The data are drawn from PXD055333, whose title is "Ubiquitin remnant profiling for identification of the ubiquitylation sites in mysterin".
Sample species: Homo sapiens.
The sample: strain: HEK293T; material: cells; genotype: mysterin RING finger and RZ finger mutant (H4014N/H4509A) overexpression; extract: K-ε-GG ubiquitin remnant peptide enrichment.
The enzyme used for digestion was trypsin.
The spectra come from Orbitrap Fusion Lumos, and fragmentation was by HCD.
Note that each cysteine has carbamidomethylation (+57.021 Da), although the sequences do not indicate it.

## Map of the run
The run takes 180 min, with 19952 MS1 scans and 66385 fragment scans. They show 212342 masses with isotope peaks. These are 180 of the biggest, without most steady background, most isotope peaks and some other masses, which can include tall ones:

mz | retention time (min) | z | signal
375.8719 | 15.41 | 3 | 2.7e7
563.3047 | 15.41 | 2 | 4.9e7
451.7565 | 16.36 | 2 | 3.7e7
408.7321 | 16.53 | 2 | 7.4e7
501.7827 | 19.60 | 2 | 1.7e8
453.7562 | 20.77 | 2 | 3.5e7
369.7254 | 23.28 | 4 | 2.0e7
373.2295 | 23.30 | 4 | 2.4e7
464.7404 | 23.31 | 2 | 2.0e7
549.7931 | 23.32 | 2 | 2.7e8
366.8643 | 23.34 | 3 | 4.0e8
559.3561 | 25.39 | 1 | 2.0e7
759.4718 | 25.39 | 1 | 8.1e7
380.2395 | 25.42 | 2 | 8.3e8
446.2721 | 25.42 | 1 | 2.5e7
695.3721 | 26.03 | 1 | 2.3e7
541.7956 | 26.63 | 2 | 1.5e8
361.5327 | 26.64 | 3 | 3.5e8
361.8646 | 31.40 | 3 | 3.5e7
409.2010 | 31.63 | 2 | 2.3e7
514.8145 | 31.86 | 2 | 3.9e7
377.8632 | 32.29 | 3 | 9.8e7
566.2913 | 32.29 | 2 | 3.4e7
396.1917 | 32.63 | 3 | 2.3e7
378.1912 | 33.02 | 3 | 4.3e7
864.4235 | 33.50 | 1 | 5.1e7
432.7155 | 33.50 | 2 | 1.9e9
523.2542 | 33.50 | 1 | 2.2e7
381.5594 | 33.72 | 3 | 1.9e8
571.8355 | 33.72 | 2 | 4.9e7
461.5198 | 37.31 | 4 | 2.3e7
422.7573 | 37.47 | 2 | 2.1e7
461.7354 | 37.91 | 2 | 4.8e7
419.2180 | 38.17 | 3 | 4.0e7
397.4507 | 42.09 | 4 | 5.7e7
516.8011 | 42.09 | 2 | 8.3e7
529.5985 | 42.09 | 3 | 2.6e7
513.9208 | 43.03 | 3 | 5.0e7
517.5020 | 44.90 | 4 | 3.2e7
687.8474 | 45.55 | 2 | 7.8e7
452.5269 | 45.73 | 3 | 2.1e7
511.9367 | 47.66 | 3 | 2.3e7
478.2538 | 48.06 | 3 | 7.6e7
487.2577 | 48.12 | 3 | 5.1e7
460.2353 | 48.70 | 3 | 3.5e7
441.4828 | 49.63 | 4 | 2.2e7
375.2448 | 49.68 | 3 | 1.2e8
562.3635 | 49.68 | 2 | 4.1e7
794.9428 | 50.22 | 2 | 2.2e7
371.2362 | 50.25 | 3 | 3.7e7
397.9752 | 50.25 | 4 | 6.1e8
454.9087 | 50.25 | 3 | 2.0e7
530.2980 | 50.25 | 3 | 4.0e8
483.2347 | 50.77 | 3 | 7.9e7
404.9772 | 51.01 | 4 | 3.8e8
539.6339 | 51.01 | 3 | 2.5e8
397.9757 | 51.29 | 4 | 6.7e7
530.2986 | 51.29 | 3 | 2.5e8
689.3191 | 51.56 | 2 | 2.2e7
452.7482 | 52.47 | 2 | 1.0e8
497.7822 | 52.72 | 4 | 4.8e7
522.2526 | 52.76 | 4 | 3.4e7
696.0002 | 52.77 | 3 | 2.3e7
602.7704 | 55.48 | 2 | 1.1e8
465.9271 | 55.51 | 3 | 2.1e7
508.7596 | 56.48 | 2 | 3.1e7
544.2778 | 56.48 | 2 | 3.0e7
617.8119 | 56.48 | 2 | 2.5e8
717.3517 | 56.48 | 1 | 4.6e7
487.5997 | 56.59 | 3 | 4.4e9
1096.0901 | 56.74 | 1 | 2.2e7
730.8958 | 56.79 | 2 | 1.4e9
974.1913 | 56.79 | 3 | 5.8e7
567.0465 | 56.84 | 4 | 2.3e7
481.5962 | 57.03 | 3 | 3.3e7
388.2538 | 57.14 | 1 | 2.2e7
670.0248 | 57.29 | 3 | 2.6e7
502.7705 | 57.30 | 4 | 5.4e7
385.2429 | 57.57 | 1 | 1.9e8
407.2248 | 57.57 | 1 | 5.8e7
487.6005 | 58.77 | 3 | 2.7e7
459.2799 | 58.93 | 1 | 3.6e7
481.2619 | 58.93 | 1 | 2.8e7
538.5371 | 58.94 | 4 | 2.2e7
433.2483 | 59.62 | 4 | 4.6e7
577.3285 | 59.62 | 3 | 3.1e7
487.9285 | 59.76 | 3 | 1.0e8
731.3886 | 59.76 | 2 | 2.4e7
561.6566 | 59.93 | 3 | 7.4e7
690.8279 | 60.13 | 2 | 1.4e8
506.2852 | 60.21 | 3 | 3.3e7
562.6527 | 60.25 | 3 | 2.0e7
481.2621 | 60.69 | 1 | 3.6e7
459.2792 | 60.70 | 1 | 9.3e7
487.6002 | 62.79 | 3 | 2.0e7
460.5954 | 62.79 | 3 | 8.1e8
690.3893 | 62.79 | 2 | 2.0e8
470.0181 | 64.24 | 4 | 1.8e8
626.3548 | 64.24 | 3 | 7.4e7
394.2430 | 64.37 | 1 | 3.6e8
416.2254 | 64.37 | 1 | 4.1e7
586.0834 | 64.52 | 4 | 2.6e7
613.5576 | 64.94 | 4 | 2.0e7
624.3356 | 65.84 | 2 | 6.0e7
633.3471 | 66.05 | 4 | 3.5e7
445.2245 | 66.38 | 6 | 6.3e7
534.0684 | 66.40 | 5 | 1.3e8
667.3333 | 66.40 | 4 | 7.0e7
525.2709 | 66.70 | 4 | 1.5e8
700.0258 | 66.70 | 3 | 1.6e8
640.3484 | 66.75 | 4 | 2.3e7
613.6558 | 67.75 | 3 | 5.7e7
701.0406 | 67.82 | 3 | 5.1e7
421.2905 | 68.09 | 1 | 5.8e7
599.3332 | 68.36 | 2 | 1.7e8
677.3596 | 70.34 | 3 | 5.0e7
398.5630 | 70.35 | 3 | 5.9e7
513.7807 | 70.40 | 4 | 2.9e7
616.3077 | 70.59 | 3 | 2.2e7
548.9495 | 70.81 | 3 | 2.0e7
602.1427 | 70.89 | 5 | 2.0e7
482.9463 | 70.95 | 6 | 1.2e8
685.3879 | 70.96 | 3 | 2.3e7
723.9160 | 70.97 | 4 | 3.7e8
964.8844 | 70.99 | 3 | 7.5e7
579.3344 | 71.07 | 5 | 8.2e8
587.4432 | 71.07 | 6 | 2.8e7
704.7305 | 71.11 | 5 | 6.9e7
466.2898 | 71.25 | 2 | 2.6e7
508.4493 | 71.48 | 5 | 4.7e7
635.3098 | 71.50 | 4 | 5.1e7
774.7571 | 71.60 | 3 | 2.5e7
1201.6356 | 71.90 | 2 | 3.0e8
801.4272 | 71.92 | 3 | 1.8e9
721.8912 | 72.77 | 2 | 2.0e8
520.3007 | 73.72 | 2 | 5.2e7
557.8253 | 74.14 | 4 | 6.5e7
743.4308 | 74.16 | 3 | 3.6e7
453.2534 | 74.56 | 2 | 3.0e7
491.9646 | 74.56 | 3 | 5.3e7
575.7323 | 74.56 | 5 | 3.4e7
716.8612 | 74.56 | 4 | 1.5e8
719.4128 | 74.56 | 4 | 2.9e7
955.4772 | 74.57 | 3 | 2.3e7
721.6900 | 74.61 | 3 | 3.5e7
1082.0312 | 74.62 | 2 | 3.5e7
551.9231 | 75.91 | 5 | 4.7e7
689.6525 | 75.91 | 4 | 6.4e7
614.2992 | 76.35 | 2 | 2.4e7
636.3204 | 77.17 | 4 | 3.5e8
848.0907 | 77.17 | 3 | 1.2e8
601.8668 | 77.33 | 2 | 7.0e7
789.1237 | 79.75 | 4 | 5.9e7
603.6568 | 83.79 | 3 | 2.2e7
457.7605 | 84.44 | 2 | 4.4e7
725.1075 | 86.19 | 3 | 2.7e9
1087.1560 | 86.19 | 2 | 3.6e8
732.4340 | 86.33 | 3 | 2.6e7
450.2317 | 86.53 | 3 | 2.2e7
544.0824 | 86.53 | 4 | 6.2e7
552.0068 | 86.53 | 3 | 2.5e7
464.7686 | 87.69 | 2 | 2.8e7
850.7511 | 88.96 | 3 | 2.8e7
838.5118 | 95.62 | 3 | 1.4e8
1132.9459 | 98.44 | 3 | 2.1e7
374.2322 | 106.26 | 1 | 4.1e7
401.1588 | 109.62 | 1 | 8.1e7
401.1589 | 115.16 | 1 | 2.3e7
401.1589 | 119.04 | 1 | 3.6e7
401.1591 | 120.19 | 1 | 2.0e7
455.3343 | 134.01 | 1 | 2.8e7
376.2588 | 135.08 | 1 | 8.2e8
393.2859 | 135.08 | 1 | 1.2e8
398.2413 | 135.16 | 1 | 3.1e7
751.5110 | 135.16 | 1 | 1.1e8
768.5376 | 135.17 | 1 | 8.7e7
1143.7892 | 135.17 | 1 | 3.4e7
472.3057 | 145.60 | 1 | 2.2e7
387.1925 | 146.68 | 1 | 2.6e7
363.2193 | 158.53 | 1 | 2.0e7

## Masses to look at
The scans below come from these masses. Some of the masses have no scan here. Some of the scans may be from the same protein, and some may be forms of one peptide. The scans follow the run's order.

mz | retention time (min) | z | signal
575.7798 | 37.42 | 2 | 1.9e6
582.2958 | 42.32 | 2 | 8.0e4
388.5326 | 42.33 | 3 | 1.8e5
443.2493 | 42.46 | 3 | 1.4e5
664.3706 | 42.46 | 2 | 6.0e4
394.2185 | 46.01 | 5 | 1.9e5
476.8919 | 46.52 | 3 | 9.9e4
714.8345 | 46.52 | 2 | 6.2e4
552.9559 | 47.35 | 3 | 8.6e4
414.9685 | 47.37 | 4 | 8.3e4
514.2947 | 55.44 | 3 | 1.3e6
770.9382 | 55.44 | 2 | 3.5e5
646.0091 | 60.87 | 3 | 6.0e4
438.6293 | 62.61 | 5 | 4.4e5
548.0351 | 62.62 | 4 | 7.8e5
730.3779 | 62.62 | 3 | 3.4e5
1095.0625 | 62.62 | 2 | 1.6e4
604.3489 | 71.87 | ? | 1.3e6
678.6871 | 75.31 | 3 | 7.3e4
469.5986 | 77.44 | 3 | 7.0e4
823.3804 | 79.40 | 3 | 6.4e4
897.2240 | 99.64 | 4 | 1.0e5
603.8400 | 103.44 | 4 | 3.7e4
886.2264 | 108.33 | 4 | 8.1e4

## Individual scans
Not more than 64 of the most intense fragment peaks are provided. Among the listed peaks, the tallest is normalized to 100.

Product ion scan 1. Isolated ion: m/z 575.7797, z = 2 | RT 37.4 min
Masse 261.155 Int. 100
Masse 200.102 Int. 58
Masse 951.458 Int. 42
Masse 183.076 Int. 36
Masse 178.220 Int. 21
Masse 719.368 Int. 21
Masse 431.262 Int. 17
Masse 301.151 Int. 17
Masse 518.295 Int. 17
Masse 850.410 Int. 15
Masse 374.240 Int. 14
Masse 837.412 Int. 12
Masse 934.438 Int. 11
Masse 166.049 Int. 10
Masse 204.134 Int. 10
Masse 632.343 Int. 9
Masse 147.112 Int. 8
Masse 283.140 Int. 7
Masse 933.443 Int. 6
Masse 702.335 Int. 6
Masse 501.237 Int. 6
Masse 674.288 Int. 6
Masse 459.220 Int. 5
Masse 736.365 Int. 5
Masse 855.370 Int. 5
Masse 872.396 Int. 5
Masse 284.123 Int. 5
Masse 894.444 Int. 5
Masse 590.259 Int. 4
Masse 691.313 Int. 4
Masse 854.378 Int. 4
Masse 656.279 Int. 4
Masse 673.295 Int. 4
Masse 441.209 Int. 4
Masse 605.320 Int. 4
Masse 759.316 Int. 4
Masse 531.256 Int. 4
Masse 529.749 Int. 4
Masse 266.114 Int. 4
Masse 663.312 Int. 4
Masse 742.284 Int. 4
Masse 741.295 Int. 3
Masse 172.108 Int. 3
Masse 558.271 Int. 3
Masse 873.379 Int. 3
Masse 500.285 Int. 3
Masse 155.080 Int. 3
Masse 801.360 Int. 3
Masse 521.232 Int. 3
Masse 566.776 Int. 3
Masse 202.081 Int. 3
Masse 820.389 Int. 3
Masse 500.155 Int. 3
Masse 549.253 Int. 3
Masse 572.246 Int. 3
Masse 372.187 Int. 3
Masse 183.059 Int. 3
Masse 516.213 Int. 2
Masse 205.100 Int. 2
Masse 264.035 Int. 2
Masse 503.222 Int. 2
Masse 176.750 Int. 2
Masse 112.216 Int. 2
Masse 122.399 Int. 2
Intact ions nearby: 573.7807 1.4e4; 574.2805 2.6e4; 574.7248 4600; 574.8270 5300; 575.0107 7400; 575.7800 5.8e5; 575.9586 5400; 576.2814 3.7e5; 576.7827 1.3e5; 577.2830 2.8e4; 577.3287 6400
Peaks accounted for: 261.155 is y_1 | 850.410 is y_7 | 951.458 is y_8 | 200.102 is b_2 | 301.151 is b_3 | 372.187 is b_4 | 459.220 is b_5 | 590.259 is b_6 | 933.443 is y_8-H2O | 934.438 is y_8-NH3 | 183.076 is b_2-NH3 | 283.140 is b_3-H2O | 284.123 is b_3-NH3 | 441.209 is b_5-H2O | 572.246 is b_6-H2O | 872.396 is b_9-H2O | 873.379 is b_9-NH3 | 172.108 is a_2 | 566.776 is parent-H2O^2
Sequence: QATASMKDGK[GG]
Chance of being right: 0.80
Lower-ranked matches: QATASMK[GG]DGK (prob. 0.15)
The peaks do not settle the modification site.

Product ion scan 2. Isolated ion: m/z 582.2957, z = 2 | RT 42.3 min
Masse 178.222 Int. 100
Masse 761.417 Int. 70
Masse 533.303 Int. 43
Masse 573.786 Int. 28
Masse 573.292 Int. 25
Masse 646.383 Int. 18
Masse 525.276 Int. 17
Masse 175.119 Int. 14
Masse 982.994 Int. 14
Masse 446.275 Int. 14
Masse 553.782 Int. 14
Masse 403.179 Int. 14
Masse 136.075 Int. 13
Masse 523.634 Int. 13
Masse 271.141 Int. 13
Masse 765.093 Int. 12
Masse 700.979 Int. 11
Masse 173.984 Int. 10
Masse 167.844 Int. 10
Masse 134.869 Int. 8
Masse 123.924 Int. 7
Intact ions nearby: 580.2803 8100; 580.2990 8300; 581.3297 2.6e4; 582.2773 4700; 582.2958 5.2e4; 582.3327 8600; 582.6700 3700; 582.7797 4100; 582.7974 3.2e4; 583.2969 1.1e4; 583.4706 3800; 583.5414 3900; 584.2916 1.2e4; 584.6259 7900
Peaks accounted for: 175.119 is y_1 | 446.275 is y_4 | 533.303 is y_5 | 646.383 is y_6 | 761.417 is y_7 | 403.179 is b_2 | 573.292 is parent-H2O^2 | 573.786 is parent-NH3^2
Sequence: CK[GG]DISSALR
Chance of being right: 0.99

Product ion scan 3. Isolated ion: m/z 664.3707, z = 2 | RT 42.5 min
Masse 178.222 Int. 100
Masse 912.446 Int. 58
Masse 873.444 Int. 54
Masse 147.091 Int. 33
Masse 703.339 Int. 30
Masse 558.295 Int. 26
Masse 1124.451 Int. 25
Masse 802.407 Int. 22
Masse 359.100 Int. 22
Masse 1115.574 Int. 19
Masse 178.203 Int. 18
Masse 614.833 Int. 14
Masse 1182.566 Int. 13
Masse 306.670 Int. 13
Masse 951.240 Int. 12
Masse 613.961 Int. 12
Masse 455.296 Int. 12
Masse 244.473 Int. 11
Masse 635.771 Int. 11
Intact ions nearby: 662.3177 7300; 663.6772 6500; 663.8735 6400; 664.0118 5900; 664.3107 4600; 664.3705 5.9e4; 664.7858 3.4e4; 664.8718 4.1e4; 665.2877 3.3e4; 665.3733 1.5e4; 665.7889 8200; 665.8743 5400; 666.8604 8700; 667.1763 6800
Peaks accounted for: 703.339 is y_7 | 802.407 is y_8 | 873.444 is y_9 | 1115.574 is y_10 | 558.295 is y_10^2 | 614.833 is y_11^2 | 455.296 is b_3
Sequence: VLK[GG]AVEGEGGVR
Chance of being right: 0.90

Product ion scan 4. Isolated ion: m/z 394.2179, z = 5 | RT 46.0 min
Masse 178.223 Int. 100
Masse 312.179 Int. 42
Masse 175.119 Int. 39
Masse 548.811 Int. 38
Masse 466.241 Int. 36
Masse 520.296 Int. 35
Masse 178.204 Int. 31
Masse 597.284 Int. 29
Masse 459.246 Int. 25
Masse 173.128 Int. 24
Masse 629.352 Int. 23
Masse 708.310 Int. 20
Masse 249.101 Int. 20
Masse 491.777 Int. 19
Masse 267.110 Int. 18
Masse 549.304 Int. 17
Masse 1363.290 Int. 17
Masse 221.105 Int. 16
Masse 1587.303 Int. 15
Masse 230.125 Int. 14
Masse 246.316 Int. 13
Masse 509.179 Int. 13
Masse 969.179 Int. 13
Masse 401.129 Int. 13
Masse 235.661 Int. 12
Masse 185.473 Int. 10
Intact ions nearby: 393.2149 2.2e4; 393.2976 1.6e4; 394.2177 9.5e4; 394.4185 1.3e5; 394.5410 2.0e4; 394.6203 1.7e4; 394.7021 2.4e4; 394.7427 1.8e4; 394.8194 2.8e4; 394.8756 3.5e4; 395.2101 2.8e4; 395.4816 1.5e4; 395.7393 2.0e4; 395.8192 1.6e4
Peaks accounted for: 175.119 is y_1 | 312.179 is y_2 | 459.246 is y_3 | 230.125 is y_3^2 | 629.352 is y_5
Sequence: LEHSLYKPQK[GG]GLFHR
Chance of being right: 0.75
Lower-ranked matches: LEHSLYK[GG]PQKGLFHR (prob. 0.15)
The peaks do not settle the modification site.

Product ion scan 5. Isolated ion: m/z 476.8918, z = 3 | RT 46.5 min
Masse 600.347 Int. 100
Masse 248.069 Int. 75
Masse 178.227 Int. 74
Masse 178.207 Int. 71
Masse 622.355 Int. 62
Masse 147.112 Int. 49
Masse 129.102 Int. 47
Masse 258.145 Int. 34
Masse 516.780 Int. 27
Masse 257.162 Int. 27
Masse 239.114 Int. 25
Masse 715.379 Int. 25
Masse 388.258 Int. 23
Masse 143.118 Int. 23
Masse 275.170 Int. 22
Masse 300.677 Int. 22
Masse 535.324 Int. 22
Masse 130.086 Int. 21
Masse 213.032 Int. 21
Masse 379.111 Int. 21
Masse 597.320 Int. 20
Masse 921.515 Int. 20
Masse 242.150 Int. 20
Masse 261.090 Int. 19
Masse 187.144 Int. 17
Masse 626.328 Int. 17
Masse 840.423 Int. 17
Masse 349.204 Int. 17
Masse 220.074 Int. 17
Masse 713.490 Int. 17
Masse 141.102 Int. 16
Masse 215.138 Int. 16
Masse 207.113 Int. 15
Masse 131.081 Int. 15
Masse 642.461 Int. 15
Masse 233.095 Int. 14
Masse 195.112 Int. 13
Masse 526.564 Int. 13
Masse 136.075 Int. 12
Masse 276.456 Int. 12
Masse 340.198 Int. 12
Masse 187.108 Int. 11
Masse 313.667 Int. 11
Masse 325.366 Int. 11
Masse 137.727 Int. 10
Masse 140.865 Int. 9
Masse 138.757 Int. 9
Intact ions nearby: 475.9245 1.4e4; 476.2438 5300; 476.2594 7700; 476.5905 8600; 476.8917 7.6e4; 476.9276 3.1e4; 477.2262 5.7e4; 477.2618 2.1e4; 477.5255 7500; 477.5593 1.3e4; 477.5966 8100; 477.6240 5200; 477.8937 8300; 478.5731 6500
Peaks accounted for: 147.112 is y_1 | 275.170 is y_2 | 388.258 is y_3 | 535.324 is y_4 | 622.355 is y_5 | 921.515 is y_7 | 248.069 is b_2 | 379.111 is b_3 | 129.102 is y_1-H2O | 130.086 is y_1-NH3 | 257.162 is y_2-H2O | 258.145 is y_2-NH3 | 516.780 is y_8-H2O^2 | 220.074 is a_2
Sequence: SCMEGK[GG]SFLQK
Chance of being right: 0.99

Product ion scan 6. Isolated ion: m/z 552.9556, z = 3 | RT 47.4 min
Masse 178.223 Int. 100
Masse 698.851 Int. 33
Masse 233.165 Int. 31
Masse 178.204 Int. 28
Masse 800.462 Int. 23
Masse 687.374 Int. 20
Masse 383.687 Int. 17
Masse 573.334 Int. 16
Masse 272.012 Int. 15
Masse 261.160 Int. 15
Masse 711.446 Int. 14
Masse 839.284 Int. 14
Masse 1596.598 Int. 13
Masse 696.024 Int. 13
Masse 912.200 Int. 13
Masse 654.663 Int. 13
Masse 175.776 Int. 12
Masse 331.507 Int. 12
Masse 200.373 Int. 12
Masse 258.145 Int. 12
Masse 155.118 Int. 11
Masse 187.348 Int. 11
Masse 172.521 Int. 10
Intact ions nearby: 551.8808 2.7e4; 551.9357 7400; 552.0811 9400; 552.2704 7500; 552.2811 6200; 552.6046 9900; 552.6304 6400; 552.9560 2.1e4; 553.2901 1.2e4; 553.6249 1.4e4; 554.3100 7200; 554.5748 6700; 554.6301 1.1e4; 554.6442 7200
Peaks accounted for: 573.334 is y_4 | 687.374 is y_5 | 800.462 is y_6 | 698.851 is y_11^2 | 261.160 is b_2 | 233.165 is a_2
Sequence: LFAECHVINPSK[GG]K
Chance of being right: 0.90

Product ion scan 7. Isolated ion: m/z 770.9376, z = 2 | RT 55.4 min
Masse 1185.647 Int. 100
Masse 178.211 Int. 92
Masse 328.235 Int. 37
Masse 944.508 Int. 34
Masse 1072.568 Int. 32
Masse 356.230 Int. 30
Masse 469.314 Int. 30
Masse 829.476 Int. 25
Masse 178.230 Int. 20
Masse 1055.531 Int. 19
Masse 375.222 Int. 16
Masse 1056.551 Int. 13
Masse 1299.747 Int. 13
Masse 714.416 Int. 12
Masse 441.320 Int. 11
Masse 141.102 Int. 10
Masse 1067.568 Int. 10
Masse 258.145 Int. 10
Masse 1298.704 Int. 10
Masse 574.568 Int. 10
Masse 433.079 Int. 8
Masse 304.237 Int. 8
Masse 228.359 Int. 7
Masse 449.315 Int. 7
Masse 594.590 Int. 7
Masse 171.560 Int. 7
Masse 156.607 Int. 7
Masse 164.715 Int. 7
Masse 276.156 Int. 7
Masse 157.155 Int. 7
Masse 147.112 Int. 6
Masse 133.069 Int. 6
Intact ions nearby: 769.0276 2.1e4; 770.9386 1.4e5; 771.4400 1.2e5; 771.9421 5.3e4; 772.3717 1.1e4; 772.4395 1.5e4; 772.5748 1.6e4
Peaks accounted for: 147.112 is y_1 | 276.156 is y_2 | 375.222 is y_3 | 829.476 is y_8 | 944.508 is y_9 | 1072.568 is y_10 | 1185.647 is y_11 | 356.230 is b_2 | 469.314 is b_3 | 1067.568 is b_9 | 258.145 is y_2-H2O | 1055.531 is y_10-NH3 | 328.235 is a_2 | 441.320 is a_3
Sequence: K[GG]ILQDGGLQVVEK
Chance of being right: 0.99

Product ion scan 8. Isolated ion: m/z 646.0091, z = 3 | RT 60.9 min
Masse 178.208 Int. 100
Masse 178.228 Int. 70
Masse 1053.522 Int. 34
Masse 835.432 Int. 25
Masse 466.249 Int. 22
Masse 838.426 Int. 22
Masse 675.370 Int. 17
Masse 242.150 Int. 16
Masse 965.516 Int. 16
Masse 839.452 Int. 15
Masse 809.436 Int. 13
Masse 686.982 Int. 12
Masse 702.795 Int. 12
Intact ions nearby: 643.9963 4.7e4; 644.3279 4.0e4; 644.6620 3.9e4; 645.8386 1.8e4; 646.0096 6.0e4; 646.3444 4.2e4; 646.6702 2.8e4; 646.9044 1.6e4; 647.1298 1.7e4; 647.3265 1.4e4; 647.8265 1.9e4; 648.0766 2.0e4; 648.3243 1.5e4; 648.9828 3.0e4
Peaks accounted for: 675.370 is y_7 | 838.426 is y_8 | 1053.522 is y_11 | 242.150 is b_3
Sequence: AGLLSQAK[GG]GSAYLEAGGTK
Chance of being right: 0.60

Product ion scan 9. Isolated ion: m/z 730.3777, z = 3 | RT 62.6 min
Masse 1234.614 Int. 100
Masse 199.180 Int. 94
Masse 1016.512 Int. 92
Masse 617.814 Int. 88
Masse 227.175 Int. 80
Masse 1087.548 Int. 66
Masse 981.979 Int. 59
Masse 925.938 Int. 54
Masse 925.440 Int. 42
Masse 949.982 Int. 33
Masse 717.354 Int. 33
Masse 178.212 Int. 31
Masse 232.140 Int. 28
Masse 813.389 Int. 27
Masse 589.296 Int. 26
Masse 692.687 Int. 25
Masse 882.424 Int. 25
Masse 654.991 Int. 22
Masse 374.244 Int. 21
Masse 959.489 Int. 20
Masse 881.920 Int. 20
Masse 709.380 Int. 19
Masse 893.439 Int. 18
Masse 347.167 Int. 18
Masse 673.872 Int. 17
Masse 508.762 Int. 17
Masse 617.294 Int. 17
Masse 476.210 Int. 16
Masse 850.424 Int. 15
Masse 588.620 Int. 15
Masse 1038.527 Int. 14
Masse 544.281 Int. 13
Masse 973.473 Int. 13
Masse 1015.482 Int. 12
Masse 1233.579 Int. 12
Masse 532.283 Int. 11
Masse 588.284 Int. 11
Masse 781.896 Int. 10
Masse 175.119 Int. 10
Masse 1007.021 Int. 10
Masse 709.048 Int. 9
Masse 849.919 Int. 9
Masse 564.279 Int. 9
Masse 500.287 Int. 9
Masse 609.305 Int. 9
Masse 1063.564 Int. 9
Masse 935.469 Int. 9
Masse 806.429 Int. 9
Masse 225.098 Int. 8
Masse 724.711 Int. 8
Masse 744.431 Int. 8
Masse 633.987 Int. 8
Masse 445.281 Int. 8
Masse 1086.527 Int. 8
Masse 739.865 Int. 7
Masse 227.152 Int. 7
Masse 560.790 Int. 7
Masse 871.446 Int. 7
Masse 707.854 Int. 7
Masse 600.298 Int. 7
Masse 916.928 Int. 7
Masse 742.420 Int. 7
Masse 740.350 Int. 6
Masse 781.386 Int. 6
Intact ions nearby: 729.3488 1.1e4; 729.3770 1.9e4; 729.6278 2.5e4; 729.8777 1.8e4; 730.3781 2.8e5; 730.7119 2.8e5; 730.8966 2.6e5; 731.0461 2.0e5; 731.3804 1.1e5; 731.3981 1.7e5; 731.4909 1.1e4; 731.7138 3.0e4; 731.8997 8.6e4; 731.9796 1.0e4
Peaks accounted for: 175.119 is y_1 | 564.279 is y_4 | 806.429 is y_5 | 935.469 is y_6 | 1063.564 is y_7 | 532.283 is y_7^2 | 739.865 is y_10^2 | 813.389 is y_11^2 | 881.920 is y_12^2 | 925.440 is y_13^2 | 617.294 is y_13^3 | 981.979 is y_14^2 | 654.991 is y_14^3 | 1038.527 is y_15^2 | 692.687 is y_15^3 | 227.175 is b_2 | 500.287 is y_4-CH4SO | 742.420 is y_5-CH4SO | 707.854 is y_10-CH4SO^2 | 849.919 is y_12-CH4SO^2 | 893.439 is y_13-CH4SO^2 | 916.928 is y_13-NH3^2 | 949.982 is y_14-CH4SO^2 | 973.473 is y_14-NH3^2 | 199.180 is a_2 | 709.048 is parent-CH4SO^3 | 724.711 is parent-NH3^3 | 709.380 is parent-CH4SO^3 13C | 850.424 is y_12-CH4SO^2 13C | 882.424 is y_12^2 13C | 925.938 is y_13^2 13C
Sequence: ILLSHFNWDKEK[GG]LM[Oxidation]ER
Chance of being right: 0.98

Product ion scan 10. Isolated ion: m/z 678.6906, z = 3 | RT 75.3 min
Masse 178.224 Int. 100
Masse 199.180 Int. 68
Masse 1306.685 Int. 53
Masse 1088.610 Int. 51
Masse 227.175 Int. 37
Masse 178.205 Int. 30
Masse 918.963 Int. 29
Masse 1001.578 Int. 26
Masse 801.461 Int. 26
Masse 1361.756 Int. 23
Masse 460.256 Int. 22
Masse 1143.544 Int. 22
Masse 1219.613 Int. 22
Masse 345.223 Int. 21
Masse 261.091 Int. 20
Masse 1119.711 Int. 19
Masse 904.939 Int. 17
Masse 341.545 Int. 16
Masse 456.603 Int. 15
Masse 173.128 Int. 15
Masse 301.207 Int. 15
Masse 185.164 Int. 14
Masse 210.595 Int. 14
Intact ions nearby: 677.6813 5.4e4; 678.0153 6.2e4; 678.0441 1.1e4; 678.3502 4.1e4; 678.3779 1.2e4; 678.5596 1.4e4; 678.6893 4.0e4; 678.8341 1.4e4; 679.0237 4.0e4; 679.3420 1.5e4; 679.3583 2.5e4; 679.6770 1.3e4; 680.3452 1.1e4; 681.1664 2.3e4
Peaks accounted for: 345.223 is y_3 | 460.256 is y_4 | 801.461 is y_6 | 1001.578 is y_8 | 1088.610 is y_9 | 1306.685 is y_11 | 227.175 is b_2 | 199.180 is a_2
Sequence: LLESGDLSMSSIK[GG]VDGIR
Chance of being right: 0.90

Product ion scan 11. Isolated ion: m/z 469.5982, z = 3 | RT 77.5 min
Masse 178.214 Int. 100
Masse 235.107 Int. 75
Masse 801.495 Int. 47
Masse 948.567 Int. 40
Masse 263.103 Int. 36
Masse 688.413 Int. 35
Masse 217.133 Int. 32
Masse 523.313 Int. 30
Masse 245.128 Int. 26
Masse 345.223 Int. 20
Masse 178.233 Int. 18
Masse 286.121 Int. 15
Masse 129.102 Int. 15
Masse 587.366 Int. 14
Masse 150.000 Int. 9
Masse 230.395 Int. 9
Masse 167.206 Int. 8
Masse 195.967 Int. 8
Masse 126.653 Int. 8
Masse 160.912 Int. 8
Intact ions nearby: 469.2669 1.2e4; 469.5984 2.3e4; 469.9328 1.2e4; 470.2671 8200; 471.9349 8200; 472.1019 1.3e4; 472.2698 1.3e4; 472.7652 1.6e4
Peaks accounted for: 345.223 is y_3 | 587.366 is y_4 | 688.413 is y_5 | 801.495 is y_6 | 948.567 is y_7 | 523.313 is y_8^2 | 263.103 is b_2 | 235.107 is a_2 | 217.133 is int PF-CO | 245.128 is int PF
Sequence: DFVPFITK[GG]GLR
Chance of being right: 0.99

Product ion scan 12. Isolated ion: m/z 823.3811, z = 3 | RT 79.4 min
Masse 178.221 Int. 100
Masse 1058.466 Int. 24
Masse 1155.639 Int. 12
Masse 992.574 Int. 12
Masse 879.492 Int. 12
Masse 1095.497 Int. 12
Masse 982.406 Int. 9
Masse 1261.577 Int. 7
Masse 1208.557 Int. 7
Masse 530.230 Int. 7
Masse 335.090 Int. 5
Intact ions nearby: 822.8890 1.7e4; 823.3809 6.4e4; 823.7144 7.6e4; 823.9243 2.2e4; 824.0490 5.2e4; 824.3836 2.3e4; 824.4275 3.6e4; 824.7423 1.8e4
Peaks accounted for: 1058.466 is y_9 | 982.406 is b_8 | 1095.497 is b_9 | 1208.557 is b_10
Sequence: LHFSCSSYLITTPCYSDAFAK
Chance of being right: 0.60

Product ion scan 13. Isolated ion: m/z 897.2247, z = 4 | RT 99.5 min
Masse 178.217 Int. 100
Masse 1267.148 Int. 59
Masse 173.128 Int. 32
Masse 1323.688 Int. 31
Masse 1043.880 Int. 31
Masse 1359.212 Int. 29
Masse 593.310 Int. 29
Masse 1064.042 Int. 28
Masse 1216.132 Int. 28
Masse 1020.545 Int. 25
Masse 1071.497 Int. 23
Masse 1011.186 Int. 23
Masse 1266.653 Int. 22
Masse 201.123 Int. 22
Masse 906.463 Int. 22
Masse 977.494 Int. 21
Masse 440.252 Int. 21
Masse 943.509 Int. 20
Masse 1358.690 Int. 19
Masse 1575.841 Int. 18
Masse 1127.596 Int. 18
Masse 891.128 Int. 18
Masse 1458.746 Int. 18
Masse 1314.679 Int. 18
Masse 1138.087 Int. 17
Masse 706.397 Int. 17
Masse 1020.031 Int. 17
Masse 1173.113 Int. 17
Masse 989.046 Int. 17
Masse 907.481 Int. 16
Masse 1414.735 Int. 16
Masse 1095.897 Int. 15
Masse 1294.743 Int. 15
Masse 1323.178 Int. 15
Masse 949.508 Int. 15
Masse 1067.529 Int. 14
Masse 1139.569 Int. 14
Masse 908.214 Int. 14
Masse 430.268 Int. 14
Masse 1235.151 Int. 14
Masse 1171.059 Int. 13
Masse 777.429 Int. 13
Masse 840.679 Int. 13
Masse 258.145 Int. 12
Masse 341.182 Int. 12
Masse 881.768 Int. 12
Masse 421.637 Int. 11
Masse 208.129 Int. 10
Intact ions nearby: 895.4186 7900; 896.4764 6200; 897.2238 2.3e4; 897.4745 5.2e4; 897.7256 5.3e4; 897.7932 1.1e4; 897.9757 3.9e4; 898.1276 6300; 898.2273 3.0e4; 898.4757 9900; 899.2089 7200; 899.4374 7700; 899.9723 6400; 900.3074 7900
Peaks accounted for: 593.310 is y_5 | 706.397 is y_6 | 777.429 is y_7 | 906.463 is y_8 | 977.494 is y_9 | 1575.841 is y_14 | 1020.031 is y_18^2 | 1216.132 is y_22^2 | 1266.653 is y_23^2 | 1323.178 is y_24^2 | 1358.690 is y_25^2 | 201.123 is b_2 | 1314.679 is y_24-NH3^2 | 341.182 is b_4-H2O | 440.252 is b_5-H2O | 173.128 is a_2 | 258.145 is int TGV | 1267.148 is y_23^2 13C | 1323.688 is y_24^2 13C
Sequence: SLTGVVNAQALTSAFSPHTKPW[Dioxidation]IGLAEALGTLM[Oxidation]R
Chance of being right: 0.35

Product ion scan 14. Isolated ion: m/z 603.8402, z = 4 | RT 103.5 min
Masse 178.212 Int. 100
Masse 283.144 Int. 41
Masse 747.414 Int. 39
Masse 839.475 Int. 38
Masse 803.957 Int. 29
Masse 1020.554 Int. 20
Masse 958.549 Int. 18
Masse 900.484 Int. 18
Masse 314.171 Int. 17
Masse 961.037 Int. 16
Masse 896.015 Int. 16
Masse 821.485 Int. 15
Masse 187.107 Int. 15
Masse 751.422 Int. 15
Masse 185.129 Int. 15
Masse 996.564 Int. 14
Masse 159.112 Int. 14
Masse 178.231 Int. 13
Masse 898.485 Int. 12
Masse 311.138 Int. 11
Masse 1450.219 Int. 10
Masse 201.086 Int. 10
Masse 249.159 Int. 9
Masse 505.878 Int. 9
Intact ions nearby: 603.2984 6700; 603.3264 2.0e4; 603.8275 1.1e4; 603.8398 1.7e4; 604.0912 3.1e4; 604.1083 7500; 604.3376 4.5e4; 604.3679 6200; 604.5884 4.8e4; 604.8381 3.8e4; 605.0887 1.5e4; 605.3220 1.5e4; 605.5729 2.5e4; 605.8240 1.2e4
Peaks accounted for: none
Sequence: unidentified

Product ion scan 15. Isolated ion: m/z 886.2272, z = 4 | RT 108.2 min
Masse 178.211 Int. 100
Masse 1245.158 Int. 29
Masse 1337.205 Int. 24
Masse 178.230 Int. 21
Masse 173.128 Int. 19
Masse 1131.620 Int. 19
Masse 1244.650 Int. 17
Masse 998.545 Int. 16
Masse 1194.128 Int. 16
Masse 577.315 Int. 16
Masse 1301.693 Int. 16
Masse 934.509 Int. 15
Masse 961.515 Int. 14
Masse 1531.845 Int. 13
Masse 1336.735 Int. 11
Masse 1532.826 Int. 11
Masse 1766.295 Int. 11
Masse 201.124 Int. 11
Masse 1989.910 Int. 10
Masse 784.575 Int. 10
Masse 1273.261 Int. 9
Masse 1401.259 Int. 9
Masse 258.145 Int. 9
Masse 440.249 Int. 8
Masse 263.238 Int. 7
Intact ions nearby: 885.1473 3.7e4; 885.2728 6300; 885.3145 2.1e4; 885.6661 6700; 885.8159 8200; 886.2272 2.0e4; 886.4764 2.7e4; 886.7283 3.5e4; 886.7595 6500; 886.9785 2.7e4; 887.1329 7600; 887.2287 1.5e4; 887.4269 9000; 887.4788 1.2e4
Peaks accounted for: 577.315 is y_5 | 961.515 is y_9 | 1131.620 is y_11 | 1531.845 is y_14 | 1194.128 is y_22^2 | 1244.650 is y_23^2 | 1336.735 is y_25^2 | 201.124 is b_2 | 440.249 is b_5-H2O | 173.128 is a_2 | 258.145 is int TGV | 1245.158 is y_23^2 13C
Sequence: SLTGVVNAQALTSAFSPHTKPW[Trp->Kynurenin]IGLAEALGTLMR
Chance of being right: 0.35

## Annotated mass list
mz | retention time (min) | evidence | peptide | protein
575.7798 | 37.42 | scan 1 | QATASMKDGK[GG] (site uncertain) | PHGDH
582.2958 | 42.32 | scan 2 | CK[GG]DISSALR | RNH1
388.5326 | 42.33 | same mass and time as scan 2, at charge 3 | CK[GG]DISSALR | RNH1
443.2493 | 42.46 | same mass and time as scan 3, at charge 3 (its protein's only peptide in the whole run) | VLK[GG]AVEGEGGVR | TMEM67 (rests on one peptide)
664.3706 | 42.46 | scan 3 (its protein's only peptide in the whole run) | VLK[GG]AVEGEGGVR | TMEM67 (rests on one peptide)
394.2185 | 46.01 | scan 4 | LEHSLYKPQK[GG]GLFHR (site uncertain) | ABRAXAS1
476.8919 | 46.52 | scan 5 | SCMEGK[GG]SFLQK | SLC38A3
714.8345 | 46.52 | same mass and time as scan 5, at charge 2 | SCMEGK[GG]SFLQK | SLC38A3
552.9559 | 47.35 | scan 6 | LFAECHVINPSK[GG]K | ARIH1
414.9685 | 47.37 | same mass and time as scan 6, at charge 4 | LFAECHVINPSK[GG]K | ARIH1
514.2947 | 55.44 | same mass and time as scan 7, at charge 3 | K[GG]ILQDGGLQVVEK | PHGDH
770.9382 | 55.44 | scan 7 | K[GG]ILQDGGLQVVEK | PHGDH
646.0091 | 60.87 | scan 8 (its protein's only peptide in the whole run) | AGLLSQAK[GG]GSAYLEAGGTK (uncertain) | EXOSC6, if the peptide is right (rests on one peptide)
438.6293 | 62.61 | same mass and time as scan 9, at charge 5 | ILLSHFNWDKEK[GG]LM[Oxidation]ER | ARIH1
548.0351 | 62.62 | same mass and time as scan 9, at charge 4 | ILLSHFNWDKEK[GG]LM[Oxidation]ER | ARIH1
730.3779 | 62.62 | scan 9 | ILLSHFNWDKEK[GG]LM[Oxidation]ER | ARIH1
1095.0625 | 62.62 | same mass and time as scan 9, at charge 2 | ILLSHFNWDKEK[GG]LM[Oxidation]ER | ARIH1
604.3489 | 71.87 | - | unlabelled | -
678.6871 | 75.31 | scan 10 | LLESGDLSMSSIK[GG]VDGIR | AP3D1
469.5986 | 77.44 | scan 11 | DFVPFITK[GG]GLR | TSC2
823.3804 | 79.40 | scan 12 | LHFSCSSYLITTPCYSDAFAK (uncertain) | AP3D1, if the peptide is right
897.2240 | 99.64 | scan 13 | SLTGVVNAQALTSAFSPHTKPW[Dioxidation]IGLAEALGTLM[Oxidation]R (only a guess) | PHGDH, if the peptide is right
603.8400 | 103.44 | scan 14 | unlabelled | -
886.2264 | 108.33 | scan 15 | SLTGVVNAQALTSAFSPHTKPW[Trp->Kynurenin]IGLAEALGTLMR (only a guess) | PHGDH, if the peptide is right

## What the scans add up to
- Scans 1 and 7: 2 peptides of D-3-phosphoglycerate dehydrogenase (PHGDH, O43175). These scans cover residues 21-33 and 123-132 of its 533 residues. Scans 13 and 15 may belong here too.
- Scans 6 and 9: 2 peptides of E3 ubiquitin-protein ligase ARIH1 (ARIH1, Q9Y4X5). These scans cover residues 133-148 and 157-169 of its 557 residues.